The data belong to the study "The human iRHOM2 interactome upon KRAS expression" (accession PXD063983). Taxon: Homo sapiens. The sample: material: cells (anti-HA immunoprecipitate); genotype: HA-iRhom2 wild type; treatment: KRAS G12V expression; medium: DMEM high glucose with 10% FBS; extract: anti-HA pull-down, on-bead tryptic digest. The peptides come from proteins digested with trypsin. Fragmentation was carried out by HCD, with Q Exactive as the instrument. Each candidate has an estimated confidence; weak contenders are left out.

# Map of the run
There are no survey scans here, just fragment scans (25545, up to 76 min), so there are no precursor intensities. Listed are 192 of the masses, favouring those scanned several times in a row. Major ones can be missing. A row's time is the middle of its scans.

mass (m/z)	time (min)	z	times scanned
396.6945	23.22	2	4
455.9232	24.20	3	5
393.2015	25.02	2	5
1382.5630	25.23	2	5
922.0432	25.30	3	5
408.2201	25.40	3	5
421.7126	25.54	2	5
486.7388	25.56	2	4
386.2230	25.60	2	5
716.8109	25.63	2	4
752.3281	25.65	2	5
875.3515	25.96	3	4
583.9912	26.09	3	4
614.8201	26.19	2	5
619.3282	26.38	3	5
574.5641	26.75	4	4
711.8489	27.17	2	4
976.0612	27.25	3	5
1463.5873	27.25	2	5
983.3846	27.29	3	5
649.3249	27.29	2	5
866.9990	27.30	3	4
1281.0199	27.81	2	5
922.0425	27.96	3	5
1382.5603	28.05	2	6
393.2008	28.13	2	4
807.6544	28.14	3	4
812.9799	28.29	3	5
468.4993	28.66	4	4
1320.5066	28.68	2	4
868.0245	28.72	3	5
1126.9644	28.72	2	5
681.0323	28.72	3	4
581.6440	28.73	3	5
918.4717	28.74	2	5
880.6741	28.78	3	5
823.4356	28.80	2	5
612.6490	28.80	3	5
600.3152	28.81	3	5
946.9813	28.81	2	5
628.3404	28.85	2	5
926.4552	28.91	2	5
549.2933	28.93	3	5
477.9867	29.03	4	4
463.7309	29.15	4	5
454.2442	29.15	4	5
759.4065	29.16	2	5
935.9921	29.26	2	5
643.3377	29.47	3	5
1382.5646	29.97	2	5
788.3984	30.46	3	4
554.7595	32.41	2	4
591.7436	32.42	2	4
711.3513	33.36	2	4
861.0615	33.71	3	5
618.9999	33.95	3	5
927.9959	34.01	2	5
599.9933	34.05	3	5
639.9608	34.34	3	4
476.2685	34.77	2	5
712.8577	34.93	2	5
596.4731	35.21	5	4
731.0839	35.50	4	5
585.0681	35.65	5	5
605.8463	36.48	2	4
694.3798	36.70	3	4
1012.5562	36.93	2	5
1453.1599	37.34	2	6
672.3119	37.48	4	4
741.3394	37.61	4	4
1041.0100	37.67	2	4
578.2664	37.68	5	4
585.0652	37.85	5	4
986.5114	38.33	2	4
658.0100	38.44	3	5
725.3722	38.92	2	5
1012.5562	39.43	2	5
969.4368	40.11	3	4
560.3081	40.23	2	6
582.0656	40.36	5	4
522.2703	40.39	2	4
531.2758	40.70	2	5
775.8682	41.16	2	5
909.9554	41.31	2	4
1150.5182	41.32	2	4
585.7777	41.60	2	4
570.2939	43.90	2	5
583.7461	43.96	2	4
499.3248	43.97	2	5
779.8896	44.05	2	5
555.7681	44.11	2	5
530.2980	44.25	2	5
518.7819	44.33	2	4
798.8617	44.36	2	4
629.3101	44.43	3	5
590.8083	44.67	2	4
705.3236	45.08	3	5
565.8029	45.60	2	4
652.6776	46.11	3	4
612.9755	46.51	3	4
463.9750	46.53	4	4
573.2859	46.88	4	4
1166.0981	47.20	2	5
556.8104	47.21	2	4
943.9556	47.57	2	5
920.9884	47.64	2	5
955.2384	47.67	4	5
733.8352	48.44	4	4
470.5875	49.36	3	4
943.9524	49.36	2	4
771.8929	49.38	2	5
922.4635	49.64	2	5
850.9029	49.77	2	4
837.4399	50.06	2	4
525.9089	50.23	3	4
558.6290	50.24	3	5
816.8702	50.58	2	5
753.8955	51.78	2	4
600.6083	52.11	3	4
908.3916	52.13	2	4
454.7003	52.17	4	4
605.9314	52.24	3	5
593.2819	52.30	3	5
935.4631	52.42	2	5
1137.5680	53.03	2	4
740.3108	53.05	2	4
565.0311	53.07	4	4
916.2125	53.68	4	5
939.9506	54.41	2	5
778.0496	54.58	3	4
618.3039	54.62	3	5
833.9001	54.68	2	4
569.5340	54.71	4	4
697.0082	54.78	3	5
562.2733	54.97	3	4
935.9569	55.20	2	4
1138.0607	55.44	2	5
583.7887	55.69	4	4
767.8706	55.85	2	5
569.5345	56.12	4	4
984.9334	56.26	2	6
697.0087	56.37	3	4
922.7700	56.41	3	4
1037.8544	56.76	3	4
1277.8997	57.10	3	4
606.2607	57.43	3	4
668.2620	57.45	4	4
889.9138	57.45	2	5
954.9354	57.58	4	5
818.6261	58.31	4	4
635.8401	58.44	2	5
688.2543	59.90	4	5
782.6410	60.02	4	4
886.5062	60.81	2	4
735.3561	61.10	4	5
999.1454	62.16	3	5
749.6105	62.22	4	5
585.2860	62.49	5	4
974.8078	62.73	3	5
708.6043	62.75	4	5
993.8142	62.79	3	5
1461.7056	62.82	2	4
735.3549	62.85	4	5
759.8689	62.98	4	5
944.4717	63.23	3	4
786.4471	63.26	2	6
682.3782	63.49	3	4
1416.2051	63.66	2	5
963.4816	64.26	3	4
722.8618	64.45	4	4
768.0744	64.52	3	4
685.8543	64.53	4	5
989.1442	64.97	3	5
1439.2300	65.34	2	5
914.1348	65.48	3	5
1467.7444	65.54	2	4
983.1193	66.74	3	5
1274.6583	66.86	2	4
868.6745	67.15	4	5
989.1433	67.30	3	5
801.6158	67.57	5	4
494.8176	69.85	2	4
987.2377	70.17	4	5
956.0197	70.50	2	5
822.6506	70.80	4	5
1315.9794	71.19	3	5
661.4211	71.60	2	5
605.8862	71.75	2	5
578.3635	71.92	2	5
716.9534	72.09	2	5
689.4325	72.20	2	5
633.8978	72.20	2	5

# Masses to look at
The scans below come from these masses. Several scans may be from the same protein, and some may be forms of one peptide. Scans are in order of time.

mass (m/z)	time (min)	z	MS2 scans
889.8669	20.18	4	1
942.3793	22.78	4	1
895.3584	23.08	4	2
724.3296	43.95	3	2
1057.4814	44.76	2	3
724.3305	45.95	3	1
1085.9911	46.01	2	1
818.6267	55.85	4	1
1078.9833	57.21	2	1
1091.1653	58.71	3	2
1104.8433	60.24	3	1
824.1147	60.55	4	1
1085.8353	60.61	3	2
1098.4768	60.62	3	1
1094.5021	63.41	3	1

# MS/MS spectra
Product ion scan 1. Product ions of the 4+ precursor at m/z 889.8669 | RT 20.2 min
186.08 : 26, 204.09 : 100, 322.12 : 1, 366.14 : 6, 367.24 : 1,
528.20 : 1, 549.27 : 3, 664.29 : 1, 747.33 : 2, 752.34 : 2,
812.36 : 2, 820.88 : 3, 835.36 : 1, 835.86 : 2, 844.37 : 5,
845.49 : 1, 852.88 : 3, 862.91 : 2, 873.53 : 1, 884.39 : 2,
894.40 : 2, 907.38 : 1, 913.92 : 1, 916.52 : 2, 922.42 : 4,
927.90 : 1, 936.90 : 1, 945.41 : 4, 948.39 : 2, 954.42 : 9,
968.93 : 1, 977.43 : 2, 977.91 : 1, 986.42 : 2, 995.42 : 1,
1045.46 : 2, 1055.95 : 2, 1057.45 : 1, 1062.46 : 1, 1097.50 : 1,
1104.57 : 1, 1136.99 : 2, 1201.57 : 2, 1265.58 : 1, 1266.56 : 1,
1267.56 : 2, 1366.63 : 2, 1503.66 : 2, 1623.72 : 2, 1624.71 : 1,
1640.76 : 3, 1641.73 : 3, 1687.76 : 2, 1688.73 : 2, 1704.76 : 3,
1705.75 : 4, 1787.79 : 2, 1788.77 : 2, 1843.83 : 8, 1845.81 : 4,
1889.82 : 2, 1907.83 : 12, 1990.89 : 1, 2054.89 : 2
Candidates, best first:
1. SN(+1850.69)HTGFLHM(+15.99)DC(+57.02)EIK as its M+1 isotope (90%)
From: Inactive rhomboid protein 2 (RHBDF2, Q6PJF5)
Labelled peaks:
y4	549.27
y5	664.29
y7	948.39
y10	1265.58
y11	1366.63
y12	1503.66
y12++	752.34
y6-CH4SO	747.33
y7-CH4SO	884.39
y10-CH4SO	1201.57
b3-NH3	322.12
ox HexNAc-H2O	186.08
ox HexNAc	204.09
ox HexHexNAc	366.14
ox Hex2HexNAc	528.20
Y0++	852.88
Y1++	954.42
Y2++	1055.95
Y3++	1136.99
Y0	1704.76
Y1	1907.83
Y0 M+1	1705.75

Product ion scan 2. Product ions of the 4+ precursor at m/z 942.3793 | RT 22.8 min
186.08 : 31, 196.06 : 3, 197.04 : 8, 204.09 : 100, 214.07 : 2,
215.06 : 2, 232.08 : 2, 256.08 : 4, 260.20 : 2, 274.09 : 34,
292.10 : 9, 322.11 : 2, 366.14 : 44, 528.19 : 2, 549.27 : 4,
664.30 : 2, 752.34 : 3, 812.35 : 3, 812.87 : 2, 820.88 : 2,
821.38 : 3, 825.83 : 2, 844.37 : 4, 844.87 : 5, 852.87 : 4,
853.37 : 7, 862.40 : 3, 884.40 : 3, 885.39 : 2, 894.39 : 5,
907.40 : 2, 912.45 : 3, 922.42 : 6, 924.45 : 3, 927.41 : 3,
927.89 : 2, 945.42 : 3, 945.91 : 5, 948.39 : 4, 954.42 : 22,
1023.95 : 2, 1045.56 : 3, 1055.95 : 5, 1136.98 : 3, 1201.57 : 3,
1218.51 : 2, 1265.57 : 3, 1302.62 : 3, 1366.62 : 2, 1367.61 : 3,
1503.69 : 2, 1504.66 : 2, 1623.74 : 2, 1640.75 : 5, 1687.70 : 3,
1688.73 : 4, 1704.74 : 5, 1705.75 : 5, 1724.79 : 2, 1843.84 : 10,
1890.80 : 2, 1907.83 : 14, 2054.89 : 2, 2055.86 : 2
Candidates, best first:
1. SN(+2059.73)HTGFLHM(+15.99)DC(+57.02)EIK as its M+2 isotope (90%)
From: Inactive rhomboid protein 2 (RHBDF2, Q6PJF5)
Labelled peaks:
y2	260.20
y5	664.30
y7	948.39
y10	1265.57
y11	1366.62
y12	1503.69
y12++	752.34
y7-CH4SO	884.40
y10-CH4SO	1201.57
y11-CH4SO	1302.62
b3-NH3	322.11
ox HexNAc-H2O	186.08
ox HexNAc	204.09
ox NeuAc-H2O	274.09
ox NeuAc	292.10
ox HexHexNAc	366.14
ox Hex2HexNAc	528.19
Y4+++	812.35
Y0++	852.87
Y1++	954.42
Y2++	1055.95
Y0	1704.74
Y1	1907.83
Y0++ M+1	853.37
Y0 M+1	1705.75

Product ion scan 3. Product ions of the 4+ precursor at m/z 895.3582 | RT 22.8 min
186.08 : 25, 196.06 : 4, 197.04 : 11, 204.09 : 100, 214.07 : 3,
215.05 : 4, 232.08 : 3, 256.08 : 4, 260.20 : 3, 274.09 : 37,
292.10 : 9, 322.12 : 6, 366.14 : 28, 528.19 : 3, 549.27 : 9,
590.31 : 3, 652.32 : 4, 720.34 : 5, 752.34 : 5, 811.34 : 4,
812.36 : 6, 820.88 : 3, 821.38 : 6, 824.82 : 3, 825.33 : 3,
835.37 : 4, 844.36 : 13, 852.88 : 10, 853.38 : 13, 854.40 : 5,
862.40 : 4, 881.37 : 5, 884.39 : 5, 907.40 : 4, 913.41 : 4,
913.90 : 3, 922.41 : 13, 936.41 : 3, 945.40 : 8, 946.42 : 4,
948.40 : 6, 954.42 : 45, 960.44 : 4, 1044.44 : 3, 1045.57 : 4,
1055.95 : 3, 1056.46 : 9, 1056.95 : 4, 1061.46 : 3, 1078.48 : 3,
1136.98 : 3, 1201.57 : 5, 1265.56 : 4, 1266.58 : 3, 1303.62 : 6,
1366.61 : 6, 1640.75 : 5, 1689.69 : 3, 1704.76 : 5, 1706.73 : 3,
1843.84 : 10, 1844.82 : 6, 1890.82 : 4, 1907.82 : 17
Candidates, best first:
1. SN(+1872.65)HTGFLHM(+15.99)DC(+57.02)EIK as its M+1 isotope (90%)
From: Inactive rhomboid protein 2 (RHBDF2, Q6PJF5)
Labelled peaks:
y2	260.20
y4	549.27
y6	811.34
y7	948.40
y8	1061.46
y10	1265.56
y11	1366.61
y12++	752.34
y7-CH4SO	884.39
y8-NH3	1044.44
y10-CH4SO	1201.57
y12-CH4SO++	720.34
b3-NH3	322.12
ox HexNAc-H2O	186.08
ox HexNAc	204.09
ox NeuAc-H2O	274.09
ox NeuAc	292.10
ox HexHexNAc	366.14
ox Hex2HexNAc	528.19
Y0++	852.88
Y1++	954.42
Y2++	1055.95
Y3++	1136.98
Y0	1704.76
Y1	1907.82
Y0++ M+1	853.38

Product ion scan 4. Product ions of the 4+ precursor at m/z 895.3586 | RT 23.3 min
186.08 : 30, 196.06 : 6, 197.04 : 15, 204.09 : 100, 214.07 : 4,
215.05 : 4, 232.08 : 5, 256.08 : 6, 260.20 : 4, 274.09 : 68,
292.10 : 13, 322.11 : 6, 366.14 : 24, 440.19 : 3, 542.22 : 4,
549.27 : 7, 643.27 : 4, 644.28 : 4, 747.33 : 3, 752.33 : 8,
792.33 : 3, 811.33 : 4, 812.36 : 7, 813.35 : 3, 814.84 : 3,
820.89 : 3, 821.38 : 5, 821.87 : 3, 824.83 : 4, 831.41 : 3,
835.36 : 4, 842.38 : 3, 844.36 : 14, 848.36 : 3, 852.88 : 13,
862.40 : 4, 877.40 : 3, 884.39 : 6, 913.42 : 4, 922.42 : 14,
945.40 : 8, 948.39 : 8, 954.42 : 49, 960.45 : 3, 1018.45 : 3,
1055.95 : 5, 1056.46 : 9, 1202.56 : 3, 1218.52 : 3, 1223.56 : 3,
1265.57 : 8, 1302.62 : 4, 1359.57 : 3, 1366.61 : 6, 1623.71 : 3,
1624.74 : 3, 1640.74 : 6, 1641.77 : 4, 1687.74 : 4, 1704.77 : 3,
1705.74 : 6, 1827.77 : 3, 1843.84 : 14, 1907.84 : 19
Candidates, best first:
1. SN(+1872.65)HTGFLHM(+15.99)DC(+57.02)EIK as its M+1 isotope (90%)
From: Inactive rhomboid protein 2 (RHBDF2, Q6PJF5)
Labelled peaks:
y2	260.20
y4	549.27
y6	811.33
y7	948.39
y10	1265.57
y11	1366.61
y12++	752.33
b4	440.19
b6	644.28
y6-CH4SO	747.33
y7-CH4SO	884.39
y11-CH4SO	1302.62
b3-NH3	322.11
b8-NH3	877.40
ox HexNAc-H2O	186.08
ox HexNAc	204.09
ox NeuAc-H2O	274.09
ox NeuAc	292.10
ox HexHexNAc	366.14
Y0++	852.88
Y1++	954.42
Y2++	1055.95
Y1	1907.84
Y2++ M+1	1056.46

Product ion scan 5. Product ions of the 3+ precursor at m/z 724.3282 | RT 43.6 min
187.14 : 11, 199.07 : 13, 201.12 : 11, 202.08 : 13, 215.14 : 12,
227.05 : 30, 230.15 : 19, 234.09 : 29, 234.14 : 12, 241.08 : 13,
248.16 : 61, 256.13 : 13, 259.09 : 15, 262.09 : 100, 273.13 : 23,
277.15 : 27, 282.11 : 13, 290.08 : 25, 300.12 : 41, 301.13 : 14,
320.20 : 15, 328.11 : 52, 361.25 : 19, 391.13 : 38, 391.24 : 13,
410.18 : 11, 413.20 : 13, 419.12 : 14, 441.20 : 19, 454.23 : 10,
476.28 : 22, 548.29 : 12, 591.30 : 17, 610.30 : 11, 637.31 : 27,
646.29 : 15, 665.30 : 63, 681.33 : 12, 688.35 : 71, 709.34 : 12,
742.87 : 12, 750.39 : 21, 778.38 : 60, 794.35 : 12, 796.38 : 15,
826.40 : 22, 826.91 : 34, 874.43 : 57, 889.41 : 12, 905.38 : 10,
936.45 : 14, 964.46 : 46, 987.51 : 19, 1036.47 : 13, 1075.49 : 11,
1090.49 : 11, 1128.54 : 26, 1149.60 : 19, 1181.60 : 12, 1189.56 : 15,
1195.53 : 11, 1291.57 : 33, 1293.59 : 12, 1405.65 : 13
Candidates, best first:
1. TC(+57.02)EEPASSGAH(+57.02)IWPDDITK (90%)
From: Inactive rhomboid protein 2 (RHBDF2, Q6PJF5)
Labelled peaks:
y2	248.16
y3	361.25
y4	476.28
y5	591.30
y6	688.35
y7	874.43
y8	987.51
y9	1181.60
y15++	826.40
b2	262.09
b3	391.13
y2-H2O	230.15
a2	234.09
PAS internal	256.13
PDD internal	328.11
SGAH(+57.02) internal	410.18
C(+57.02)EE internal	419.12
PDDI internal	441.20

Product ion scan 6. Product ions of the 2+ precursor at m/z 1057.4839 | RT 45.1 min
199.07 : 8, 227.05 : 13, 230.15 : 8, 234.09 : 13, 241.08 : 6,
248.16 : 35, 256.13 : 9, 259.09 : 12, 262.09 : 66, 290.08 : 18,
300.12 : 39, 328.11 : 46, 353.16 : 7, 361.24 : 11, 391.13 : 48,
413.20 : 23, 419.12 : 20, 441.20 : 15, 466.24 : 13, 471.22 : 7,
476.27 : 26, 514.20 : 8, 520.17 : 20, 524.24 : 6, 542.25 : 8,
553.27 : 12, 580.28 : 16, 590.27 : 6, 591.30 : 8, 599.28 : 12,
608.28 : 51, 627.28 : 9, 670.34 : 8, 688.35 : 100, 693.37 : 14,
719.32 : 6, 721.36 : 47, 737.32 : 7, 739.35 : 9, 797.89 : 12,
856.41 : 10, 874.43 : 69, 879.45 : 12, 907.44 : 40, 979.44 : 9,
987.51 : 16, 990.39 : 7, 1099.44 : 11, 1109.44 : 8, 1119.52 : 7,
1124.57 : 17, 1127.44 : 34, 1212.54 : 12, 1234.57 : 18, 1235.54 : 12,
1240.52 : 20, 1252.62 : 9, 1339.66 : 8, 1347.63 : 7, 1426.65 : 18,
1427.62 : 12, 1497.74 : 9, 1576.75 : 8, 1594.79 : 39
Compared with scan 5, the neutral mass is about 57.01 Da lighter. Recurring here: that scan's b3, y2, y3, y4, y5, y6, y7 and y8. Moved by the same mass, divided by the ion's charge: that scan's y9 to 1124.57, y15++ to 797.89.
Candidates, best first:
1. TC(+57.02)EEPASSGAHIWPDDITK (99%)
From: Inactive rhomboid protein 2 (RHBDF2, Q6PJF5)
Labelled peaks:
y2	248.16
y3	361.24
y4	476.27
y5	591.30
y6	688.35
y7	874.43
y8	987.51
y9	1124.57
y11	1252.62
y12	1339.66
y12++	670.34
y14	1497.74
y15	1594.79
y15++	797.89
b2	262.09
b3	391.13
b4	520.17
b10	990.39
b11	1127.44
b12	1240.52
y2-H2O	230.15
y7-H2O	856.41
y15-H2O	1576.75
b11-H2O	1109.44
a2	234.09
a11	1099.44
EE-H2O internal	241.08
PAS internal	256.13
EE internal	259.09
C(+57.02)E internal	290.08
PDD internal	328.11
SGAH internal	353.16
C(+57.02)EE internal	419.12
PDDI internal	441.20
PASSGA internal	471.22
WPDD internal	514.20
PDDIT internal	542.25

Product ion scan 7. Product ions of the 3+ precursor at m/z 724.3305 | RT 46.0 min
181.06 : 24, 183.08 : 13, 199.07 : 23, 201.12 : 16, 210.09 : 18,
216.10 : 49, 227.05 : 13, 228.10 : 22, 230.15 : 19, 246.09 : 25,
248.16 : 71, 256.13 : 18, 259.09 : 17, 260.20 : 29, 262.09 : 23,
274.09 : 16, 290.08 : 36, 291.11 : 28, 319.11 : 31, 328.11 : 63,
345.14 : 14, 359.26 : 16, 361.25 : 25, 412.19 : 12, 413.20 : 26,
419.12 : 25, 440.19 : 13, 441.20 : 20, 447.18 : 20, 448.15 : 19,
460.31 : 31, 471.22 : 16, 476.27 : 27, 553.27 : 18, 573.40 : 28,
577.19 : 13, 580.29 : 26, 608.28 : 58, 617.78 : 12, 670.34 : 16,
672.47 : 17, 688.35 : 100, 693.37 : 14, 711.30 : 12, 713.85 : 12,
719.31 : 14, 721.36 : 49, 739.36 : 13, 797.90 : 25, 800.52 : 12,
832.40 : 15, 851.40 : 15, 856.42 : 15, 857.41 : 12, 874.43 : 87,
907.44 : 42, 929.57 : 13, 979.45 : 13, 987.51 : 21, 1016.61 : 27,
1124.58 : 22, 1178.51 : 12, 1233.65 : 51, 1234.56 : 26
The same precursor as scan 5, but 2 min later. A modification may sit on another residue here, which would move the fragments between the two sites. Recurring here: that scan's y2, y3, y4, y6, y7 and y8.
Candidates, best first:
1. (+57.02)-TC(+57.02)EEPASSGAHIWPDDITK (65%)
2. TC(+57.02)E(+57.02)EPASSGAHIWPDDITK (10%)
3. other (25%)
The fragments leave the site open.
From: Inactive rhomboid protein 2 (RHBDF2, Q6PJF5), if the peptide is right
Labelled peaks (top candidate):
y2	248.16
y3	361.25
y4	476.27
y6	688.35
y7	874.43
y8	987.51
y9	1124.58
y12++	670.34
y13++	713.85
y15++	797.90
b2	319.11
b3	448.15
b4	577.19
y2-H2O	230.15
y7-H2O	856.42
y7-NH3	857.41
a2	291.11
SGA internal	216.10
PAS internal	256.13
PDD internal	328.11
C(+57.02)EE internal	419.12
PDDI internal	441.20
PASSGA internal	471.22

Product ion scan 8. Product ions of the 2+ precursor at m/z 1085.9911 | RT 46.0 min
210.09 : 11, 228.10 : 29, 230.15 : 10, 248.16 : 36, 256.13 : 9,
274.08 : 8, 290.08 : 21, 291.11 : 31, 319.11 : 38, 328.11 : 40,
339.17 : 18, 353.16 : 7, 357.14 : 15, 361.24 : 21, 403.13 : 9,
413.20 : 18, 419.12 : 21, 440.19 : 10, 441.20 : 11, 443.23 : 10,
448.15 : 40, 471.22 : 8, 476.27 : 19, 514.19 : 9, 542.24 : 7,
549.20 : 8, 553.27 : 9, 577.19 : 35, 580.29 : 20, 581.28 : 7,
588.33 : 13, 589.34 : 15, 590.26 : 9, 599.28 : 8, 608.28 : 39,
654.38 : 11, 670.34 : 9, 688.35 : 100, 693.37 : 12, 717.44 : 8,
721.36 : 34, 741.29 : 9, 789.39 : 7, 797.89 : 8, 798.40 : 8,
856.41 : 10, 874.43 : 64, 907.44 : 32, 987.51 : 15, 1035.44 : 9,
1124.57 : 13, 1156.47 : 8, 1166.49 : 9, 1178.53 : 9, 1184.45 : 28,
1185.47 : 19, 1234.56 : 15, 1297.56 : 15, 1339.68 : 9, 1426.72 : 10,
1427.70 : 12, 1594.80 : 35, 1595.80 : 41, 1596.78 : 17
The same neutral mass as scan 5, in a different charge state, but 2 min later. A modification may sit on another residue here, which would move the fragments between the two sites. The peaks in common include that scan's y2, y3, y4, y6, y7 and y8.
Candidates, best first:
1. (+57.02)-TC(+57.02)EEPASSGAHIWPDDITK (90%)
From: Inactive rhomboid protein 2 (RHBDF2, Q6PJF5)
Labelled peaks:
y2	248.16
y3	361.24
y4	476.27
y6	688.35
y7	874.43
y8	987.51
y9	1124.57
y12	1339.68
y12++	670.34
y13	1426.72
y15	1594.80
y15++	797.89
b2	319.11
b3	448.15
b4	577.19
b11	1184.45
b12	1297.56
y2-H2O	230.15
y7-H2O	856.41
y15-NH3++	789.39
a2	291.11
a4	549.20
a11	1156.47
PAS internal	256.13
C(+57.02)E internal	290.08
PDD internal	328.11
SGAH internal	353.16
C(+57.02)EE internal	419.12
PDDI internal	441.20
PASSGA internal	471.22
WPDD internal	514.19
PDDIT internal	542.24
y15++ M+1	798.40
y15 M+1	1595.80

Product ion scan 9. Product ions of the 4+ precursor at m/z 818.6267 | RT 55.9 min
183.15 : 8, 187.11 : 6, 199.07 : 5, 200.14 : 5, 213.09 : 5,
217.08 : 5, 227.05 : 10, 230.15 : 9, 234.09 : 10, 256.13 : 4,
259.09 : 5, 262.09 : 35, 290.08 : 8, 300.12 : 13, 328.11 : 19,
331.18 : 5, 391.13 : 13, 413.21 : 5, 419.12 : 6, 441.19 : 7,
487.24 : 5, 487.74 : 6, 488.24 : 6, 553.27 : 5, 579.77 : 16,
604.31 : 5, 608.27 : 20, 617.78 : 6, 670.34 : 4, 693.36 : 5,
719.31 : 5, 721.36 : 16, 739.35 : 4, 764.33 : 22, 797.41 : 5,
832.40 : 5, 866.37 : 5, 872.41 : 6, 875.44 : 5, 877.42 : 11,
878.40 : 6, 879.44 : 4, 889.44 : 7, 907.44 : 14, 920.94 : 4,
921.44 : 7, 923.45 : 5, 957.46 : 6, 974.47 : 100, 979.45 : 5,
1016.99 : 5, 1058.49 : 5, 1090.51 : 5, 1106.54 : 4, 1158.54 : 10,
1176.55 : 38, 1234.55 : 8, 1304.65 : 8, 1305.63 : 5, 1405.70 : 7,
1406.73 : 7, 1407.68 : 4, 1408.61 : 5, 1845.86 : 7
Candidates, best first:
1. TC(+57.02)EEPASSGAHIWPDDITKW(+15.99)PIC(+57.02)TEQAR (40%)
2. other (60%)
From: Inactive rhomboid protein 2 (RHBDF2, Q6PJF5), if the peptide is right
Labelled peaks:
y5	604.31
y6	764.33
y7	877.42
y8	974.47
y8++	487.74
y9	1176.55
y10	1304.65
y11	1405.70
y15	1845.86
y15++	923.45
b2	262.09
b3	391.13
y8-NH3	957.46
y9-H2O	1158.54
y9-H2O++	579.77
b13-H2O	1408.61
a2	234.09
PD internal	213.09
TK internal	230.15
PAS internal	256.13
EE internal	259.09
C(+57.02)E internal	290.08
PDD internal	328.11
KW(+15.99) internal	331.18
C(+57.02)EE internal	419.12
PDDI internal	441.19
PDDITK internal	670.34

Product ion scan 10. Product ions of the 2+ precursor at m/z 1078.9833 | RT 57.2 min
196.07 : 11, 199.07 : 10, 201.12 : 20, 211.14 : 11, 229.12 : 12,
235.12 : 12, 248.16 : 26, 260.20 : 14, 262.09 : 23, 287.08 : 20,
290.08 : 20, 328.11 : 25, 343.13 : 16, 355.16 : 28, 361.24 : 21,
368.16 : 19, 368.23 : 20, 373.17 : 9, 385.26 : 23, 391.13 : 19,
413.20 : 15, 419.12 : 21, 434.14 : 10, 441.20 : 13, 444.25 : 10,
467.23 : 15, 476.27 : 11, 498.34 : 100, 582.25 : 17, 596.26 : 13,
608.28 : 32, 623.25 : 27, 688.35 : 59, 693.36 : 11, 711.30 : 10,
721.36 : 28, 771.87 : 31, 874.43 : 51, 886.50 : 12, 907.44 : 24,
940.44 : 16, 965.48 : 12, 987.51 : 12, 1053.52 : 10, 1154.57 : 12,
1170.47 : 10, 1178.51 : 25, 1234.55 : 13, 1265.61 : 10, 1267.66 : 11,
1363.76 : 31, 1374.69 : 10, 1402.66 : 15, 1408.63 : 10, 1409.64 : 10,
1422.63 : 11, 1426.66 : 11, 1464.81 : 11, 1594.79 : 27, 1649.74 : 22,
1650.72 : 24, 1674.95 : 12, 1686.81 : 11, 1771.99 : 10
Candidates, best first:
1. (+43.01)-TC(+57.02)EEPASSGAHIWPDDITK (40%)
2. other (60%)
From: Inactive rhomboid protein 2 (RHBDF2, Q6PJF5), if the peptide is right
Labelled peaks:
y2	248.16
y3	361.24
y4	476.27
y6	688.35
y7	874.43
y8	987.51
y15	1594.79
b3	434.14
b2-H2O	287.08
PDD internal	328.11
C(+57.02)EE internal	419.12
PDDI internal	441.20

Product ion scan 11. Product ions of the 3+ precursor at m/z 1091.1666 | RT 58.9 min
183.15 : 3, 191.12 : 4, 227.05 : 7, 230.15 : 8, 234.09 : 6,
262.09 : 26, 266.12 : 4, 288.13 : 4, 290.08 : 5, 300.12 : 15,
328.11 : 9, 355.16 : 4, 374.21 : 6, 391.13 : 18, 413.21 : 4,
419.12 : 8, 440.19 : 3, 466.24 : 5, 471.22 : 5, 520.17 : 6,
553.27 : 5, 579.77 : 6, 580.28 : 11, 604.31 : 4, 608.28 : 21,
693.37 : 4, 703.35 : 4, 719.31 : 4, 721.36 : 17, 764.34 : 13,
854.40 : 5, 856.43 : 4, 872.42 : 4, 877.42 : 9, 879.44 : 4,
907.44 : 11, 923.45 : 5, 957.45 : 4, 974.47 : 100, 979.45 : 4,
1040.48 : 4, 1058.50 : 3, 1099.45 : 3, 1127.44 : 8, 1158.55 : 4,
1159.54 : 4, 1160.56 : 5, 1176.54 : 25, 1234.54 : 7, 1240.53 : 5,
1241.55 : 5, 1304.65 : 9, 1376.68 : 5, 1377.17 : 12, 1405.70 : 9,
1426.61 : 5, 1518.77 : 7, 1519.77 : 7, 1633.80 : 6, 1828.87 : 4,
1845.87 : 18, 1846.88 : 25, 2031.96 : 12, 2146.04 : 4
Against scan 5, this peptide measures about 1100.52 Da heavier. Recurring here: that scan's b2 and b3. Shifted by that mass, divided by the ion's charge: scan 5's y15++ to 1376.68 (y24++ here).
Candidates, best first:
1. TC(+57.02)EEPASSGAHIWPDDITKW(+15.99)PIC(+57.02)TEQAR (75%)
2. other (25%)
From: Inactive rhomboid protein 2 (RHBDF2, Q6PJF5), if the peptide is right
Labelled peaks:
y3	374.21
y5	604.31
y6	764.34
y7	877.42
y8	974.47
y9	1176.54
y10	1304.65
y11	1405.70
y11++	703.35
y12	1518.77
y13	1633.80
y15	1845.87
y15++	923.45
y16	2031.96
y24++	1376.68
b2	262.09
b3	391.13
b4	520.17
b11	1127.44
b12	1240.53
b13	1426.61
y8-NH3	957.45
y9-H2O	1158.55
y9-NH3	1159.54
y9-H2O++	579.77
y15-NH3	1828.87
a2	234.09
a11	1099.45
TK internal	230.15
GAH internal	266.12
C(+57.02)E internal	290.08
PDD internal	328.11
C(+57.02)EE internal	419.12
PASSGA internal	471.22
b12 M+1	1241.55
y12 M+1	1519.77
y15 M+1	1846.88

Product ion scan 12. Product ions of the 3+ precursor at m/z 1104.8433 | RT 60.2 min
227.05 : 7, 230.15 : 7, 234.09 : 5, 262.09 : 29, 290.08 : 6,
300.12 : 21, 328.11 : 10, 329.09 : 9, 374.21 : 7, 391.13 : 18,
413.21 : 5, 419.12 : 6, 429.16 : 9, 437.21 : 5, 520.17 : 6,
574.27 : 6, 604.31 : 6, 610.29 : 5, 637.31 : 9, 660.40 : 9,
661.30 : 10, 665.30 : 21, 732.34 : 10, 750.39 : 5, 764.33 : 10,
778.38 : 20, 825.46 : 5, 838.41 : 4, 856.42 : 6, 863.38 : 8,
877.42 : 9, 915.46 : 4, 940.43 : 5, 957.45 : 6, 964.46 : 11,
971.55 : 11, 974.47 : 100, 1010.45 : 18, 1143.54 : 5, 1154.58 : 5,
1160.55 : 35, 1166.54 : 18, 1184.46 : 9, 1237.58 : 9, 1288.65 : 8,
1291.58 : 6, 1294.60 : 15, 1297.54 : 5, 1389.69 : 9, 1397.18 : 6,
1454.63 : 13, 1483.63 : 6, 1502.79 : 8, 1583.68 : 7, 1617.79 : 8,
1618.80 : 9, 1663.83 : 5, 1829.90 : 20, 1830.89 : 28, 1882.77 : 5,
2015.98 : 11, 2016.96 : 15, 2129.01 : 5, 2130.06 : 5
Relative to scan 8, this peptide measures about 1141.54 Da heavier. The peaks in common include scan 8's b11 and b12. Shifted by that mass: that scan's y2 to 1389.69 (y11 here), y3 to 1502.79 (y12 here), y4 to 1617.79 (y13 here), y6 to 1829.90 (y15 here), y7 to 2015.98 (y16 here).
Candidates, best first:
1. TC(+57.02)EEPASSGAH(+57.02)IWPDDITKWPIC(+57.02)TEQAR (65%)
2. other (35%)
From: Inactive rhomboid protein 2 (RHBDF2, Q6PJF5), if the peptide is right
Labelled peaks:
y3	374.21
y5	604.31
y6	764.33
y7	877.42
y8	974.47
y9	1160.55
y10	1288.65
y11	1389.69
y12	1502.79
y13	1617.79
y15	1829.90
y15++	915.46
y16	2015.98
y17	2129.01
y24++	1397.18
b2	262.09
b3	391.13
b4	520.17
b11	1184.46
b12	1297.54
b13	1483.63
y8-NH3	957.45
y9-NH3	1143.54
a2	234.09
TK internal	230.15
C(+57.02)E internal	290.08
PDD internal	328.11
C(+57.02)EE internal	419.12
y13 M+1	1618.80
y15 M+1	1830.89

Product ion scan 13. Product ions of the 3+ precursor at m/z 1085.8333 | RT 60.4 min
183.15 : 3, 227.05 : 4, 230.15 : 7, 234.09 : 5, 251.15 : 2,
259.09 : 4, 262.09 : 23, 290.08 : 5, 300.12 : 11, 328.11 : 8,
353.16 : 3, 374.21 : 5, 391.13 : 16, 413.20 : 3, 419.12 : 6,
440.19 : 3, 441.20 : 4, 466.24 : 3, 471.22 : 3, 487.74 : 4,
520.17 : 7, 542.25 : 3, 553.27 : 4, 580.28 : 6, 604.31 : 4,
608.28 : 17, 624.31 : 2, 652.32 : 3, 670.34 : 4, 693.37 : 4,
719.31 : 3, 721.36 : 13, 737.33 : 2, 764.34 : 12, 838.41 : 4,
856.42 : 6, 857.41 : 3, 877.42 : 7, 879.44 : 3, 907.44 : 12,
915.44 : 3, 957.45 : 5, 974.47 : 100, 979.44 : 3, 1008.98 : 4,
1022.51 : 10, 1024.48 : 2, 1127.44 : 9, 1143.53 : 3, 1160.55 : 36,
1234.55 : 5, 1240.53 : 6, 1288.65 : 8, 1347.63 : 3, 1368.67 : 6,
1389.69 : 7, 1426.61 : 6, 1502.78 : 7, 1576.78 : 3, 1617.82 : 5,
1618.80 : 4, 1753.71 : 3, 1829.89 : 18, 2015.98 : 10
Relative to scan 5, this peptide measures about 1084.52 Da heavier. Shared peaks include scan 5's b2 and b3. Moved by the same mass, divided by the ion's charge: scan 5's y15++ to 1368.67 (y24++ here).
Candidates, best first:
1. TC(+57.02)EEPASSGAHIWPDDITKWPIC(+57.02)TEQAR (99%)
From: Inactive rhomboid protein 2 (RHBDF2, Q6PJF5)
Labelled peaks:
y3	374.21
y5	604.31
y6	764.34
y7	877.42
y8	974.47
y8++	487.74
y9	1160.55
y10	1288.65
y11	1389.69
y12	1502.78
y13	1617.82
y15	1829.89
y15++	915.44
y16	2015.98
y24++	1368.67
b2	262.09
b3	391.13
b4	520.17
b11	1127.44
b12	1240.53
b13	1426.61
b16	1753.71
y8-NH3	957.45
y9-NH3	1143.53
a2	234.09
TK internal	230.15
HI internal	251.15
EE internal	259.09
C(+57.02)E internal	290.08
PDD internal	328.11
SGAH internal	353.16
C(+57.02)EE internal	419.12
PDDI internal	441.20
PASSGA internal	471.22
PDDIT internal	542.25
PDDITK internal	670.34

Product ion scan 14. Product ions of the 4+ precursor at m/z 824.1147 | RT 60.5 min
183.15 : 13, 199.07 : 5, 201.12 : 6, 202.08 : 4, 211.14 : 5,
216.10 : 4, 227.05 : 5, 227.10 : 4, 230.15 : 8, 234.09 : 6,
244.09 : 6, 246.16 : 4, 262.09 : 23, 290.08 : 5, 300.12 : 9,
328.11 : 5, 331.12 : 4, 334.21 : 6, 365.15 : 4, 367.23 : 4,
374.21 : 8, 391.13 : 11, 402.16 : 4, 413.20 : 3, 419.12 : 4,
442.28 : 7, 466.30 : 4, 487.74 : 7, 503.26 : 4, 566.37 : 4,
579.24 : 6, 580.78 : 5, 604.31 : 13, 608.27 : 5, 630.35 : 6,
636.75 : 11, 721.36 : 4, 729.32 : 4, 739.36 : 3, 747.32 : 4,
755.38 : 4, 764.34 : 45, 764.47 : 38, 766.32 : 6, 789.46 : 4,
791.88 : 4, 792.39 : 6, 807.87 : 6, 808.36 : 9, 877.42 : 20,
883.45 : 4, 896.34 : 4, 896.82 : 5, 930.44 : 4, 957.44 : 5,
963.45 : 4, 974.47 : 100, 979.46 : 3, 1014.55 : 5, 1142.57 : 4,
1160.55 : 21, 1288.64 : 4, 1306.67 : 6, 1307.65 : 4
Candidates, best first:
1. TC(+57.02)EEPASSGAHIWPDDITKWPIC(+57.02)TEQAR and a potassium ion in place of a proton (+37.956 Da), position not fixed by the fragments (40%)
2. other (60%)
From: Inactive rhomboid protein 2 (RHBDF2, Q6PJF5), if the peptide is right
Labelled peaks:
y2	246.16
y3	374.21
y4	503.26
y5	604.31
y6	764.34
y7	877.42
y8	974.47
y8++	487.74
y9	1160.55
y9++	580.78
y10	1288.64
b2	262.09
b3	391.13
b16++	896.34
y8-NH3	957.44
a2	234.09
PI-CO internal	183.15
PI internal	211.14
SGA internal	216.10
EP internal	227.10
TK internal	230.15
C(+57.02)E internal	290.08
C(+57.02)EE internal	419.12
PIC(+57.02)TEQ internal	729.32

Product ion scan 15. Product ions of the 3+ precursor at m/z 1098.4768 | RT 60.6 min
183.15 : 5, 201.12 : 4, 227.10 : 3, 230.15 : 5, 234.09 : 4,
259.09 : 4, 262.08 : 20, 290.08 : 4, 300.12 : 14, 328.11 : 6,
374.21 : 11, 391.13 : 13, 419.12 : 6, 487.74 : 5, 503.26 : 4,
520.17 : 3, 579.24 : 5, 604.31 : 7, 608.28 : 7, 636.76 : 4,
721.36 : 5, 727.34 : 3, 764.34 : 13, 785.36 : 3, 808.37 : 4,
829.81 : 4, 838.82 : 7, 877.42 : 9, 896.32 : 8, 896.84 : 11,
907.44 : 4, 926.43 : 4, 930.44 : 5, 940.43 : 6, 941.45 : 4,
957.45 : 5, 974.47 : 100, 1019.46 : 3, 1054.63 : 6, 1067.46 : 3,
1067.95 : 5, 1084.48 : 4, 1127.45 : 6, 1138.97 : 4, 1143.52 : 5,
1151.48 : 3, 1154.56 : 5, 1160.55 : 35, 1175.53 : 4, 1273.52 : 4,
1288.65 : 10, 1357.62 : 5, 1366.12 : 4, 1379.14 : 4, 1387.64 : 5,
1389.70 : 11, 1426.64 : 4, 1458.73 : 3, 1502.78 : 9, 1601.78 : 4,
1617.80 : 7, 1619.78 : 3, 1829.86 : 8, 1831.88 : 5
Candidates, best first: no peptide assigned

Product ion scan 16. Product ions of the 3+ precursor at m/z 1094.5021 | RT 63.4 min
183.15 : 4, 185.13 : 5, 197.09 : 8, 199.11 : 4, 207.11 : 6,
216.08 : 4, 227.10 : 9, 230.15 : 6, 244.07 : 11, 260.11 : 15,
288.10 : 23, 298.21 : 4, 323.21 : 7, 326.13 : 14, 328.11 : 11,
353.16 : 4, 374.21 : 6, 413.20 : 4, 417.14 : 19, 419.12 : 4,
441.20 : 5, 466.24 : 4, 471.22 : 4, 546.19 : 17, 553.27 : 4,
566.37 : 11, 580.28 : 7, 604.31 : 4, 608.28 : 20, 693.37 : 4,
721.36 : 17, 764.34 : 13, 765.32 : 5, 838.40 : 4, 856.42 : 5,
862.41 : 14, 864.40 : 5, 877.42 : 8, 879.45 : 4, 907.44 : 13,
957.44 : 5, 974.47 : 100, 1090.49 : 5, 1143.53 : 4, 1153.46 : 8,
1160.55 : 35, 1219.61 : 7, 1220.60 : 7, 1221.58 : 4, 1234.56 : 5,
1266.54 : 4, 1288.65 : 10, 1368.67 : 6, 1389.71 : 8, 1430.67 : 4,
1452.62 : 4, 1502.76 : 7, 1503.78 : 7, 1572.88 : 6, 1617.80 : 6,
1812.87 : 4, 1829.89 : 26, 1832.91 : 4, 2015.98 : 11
Relative to scan 13, this peptide measures about 26.01 Da heavier. Shared peaks include that scan's y9, y10, y11, y12, y13, y15, y16 and y24++. Moved by the same mass: that scan's b3 to 417.14, b4 to 546.19, b11 to 1153.46, b12 to 1266.54, b13 to 1452.62.
Candidates, best first:
1. (+26.02)-TC(+57.02)EEPASSGAHIWPDDITKWPIC(+57.02)TEQAR (90%)
From: Inactive rhomboid protein 2 (RHBDF2, Q6PJF5)
Labelled peaks:
y3	374.21
y5	604.31
y6	764.34
y7	877.42
y8	974.47
y9	1160.55
y10	1288.65
y11	1389.71
y12	1502.76
y13	1617.80
y15	1829.89
y16	2015.98
y24++	1368.67
b2	288.10
b3	417.14
b4	546.19
b11	1153.46
b12	1266.54
b13	1452.62
y8-NH3	957.44
y9-NH3	1143.53
y15-NH3	1812.87
a2	260.11
EP-CO internal	199.11
EP internal	227.10
TK internal	230.15
PDD internal	328.11
SGAH internal	353.16
C(+57.02)EE internal	419.12
PDDI internal	441.20
PASSGA internal	471.22
y12 M+1	1503.78

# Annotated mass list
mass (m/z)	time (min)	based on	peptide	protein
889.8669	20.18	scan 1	SN(+1850.69)HTGFLHM(+15.99)DC(+57.02)EIK as its M+1 isotope	RHBDF2
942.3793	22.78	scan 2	SN(+2059.73)HTGFLHM(+15.99)DC(+57.02)EIK as its M+2 isotope	RHBDF2
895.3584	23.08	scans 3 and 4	SN(+1872.65)HTGFLHM(+15.99)DC(+57.02)EIK as its M+1 isotope	RHBDF2
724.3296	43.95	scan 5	TC(+57.02)EEPASSGAH(+57.02)IWPDDITK	RHBDF2
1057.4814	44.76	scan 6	TC(+57.02)EEPASSGAHIWPDDITK	RHBDF2
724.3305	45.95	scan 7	(+57.02)-TC(+57.02)EEPASSGAHIWPDDITK (uncertain)	RHBDF2, if the peptide is right
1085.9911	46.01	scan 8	(+57.02)-TC(+57.02)EEPASSGAHIWPDDITK	RHBDF2
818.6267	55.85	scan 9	TC(+57.02)EEPASSGAHIWPDDITKW(+15.99)PIC(+57.02)TEQAR (only a guess)	RHBDF2, if the peptide is right
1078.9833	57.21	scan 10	(+43.01)-TC(+57.02)EEPASSGAHIWPDDITK (only a guess)	RHBDF2, if the peptide is right
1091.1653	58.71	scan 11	TC(+57.02)EEPASSGAHIWPDDITKW(+15.99)PIC(+57.02)TEQAR (uncertain)	RHBDF2, if the peptide is right
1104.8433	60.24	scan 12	TC(+57.02)EEPASSGAH(+57.02)IWPDDITKWPIC(+57.02)TEQAR (uncertain)	RHBDF2, if the peptide is right
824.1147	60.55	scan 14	TC(+57.02)EEPASSGAHIWPDDITKWPIC(+57.02)TEQAR and a potassium ion in place of a proton (+37.956 Da), position not fixed by the fragments (only a guess)	RHBDF2, if the peptide is right
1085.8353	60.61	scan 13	TC(+57.02)EEPASSGAHIWPDDITKWPIC(+57.02)TEQAR	RHBDF2
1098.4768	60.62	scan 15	unknown	-
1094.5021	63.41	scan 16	(+26.02)-TC(+57.02)EEPASSGAHIWPDDITKWPIC(+57.02)TEQAR	RHBDF2

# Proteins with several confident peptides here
- Scans 1, 2, 3, 4, 5, 6, 8, 13 and 16: 3 peptides of Inactive rhomboid protein 2 (RHBDF2, Q6PJF5). These scans cover residues 555-596 of its 856 residues. Scans 7, 9, 10, 11, 12 and 14 may belong here too.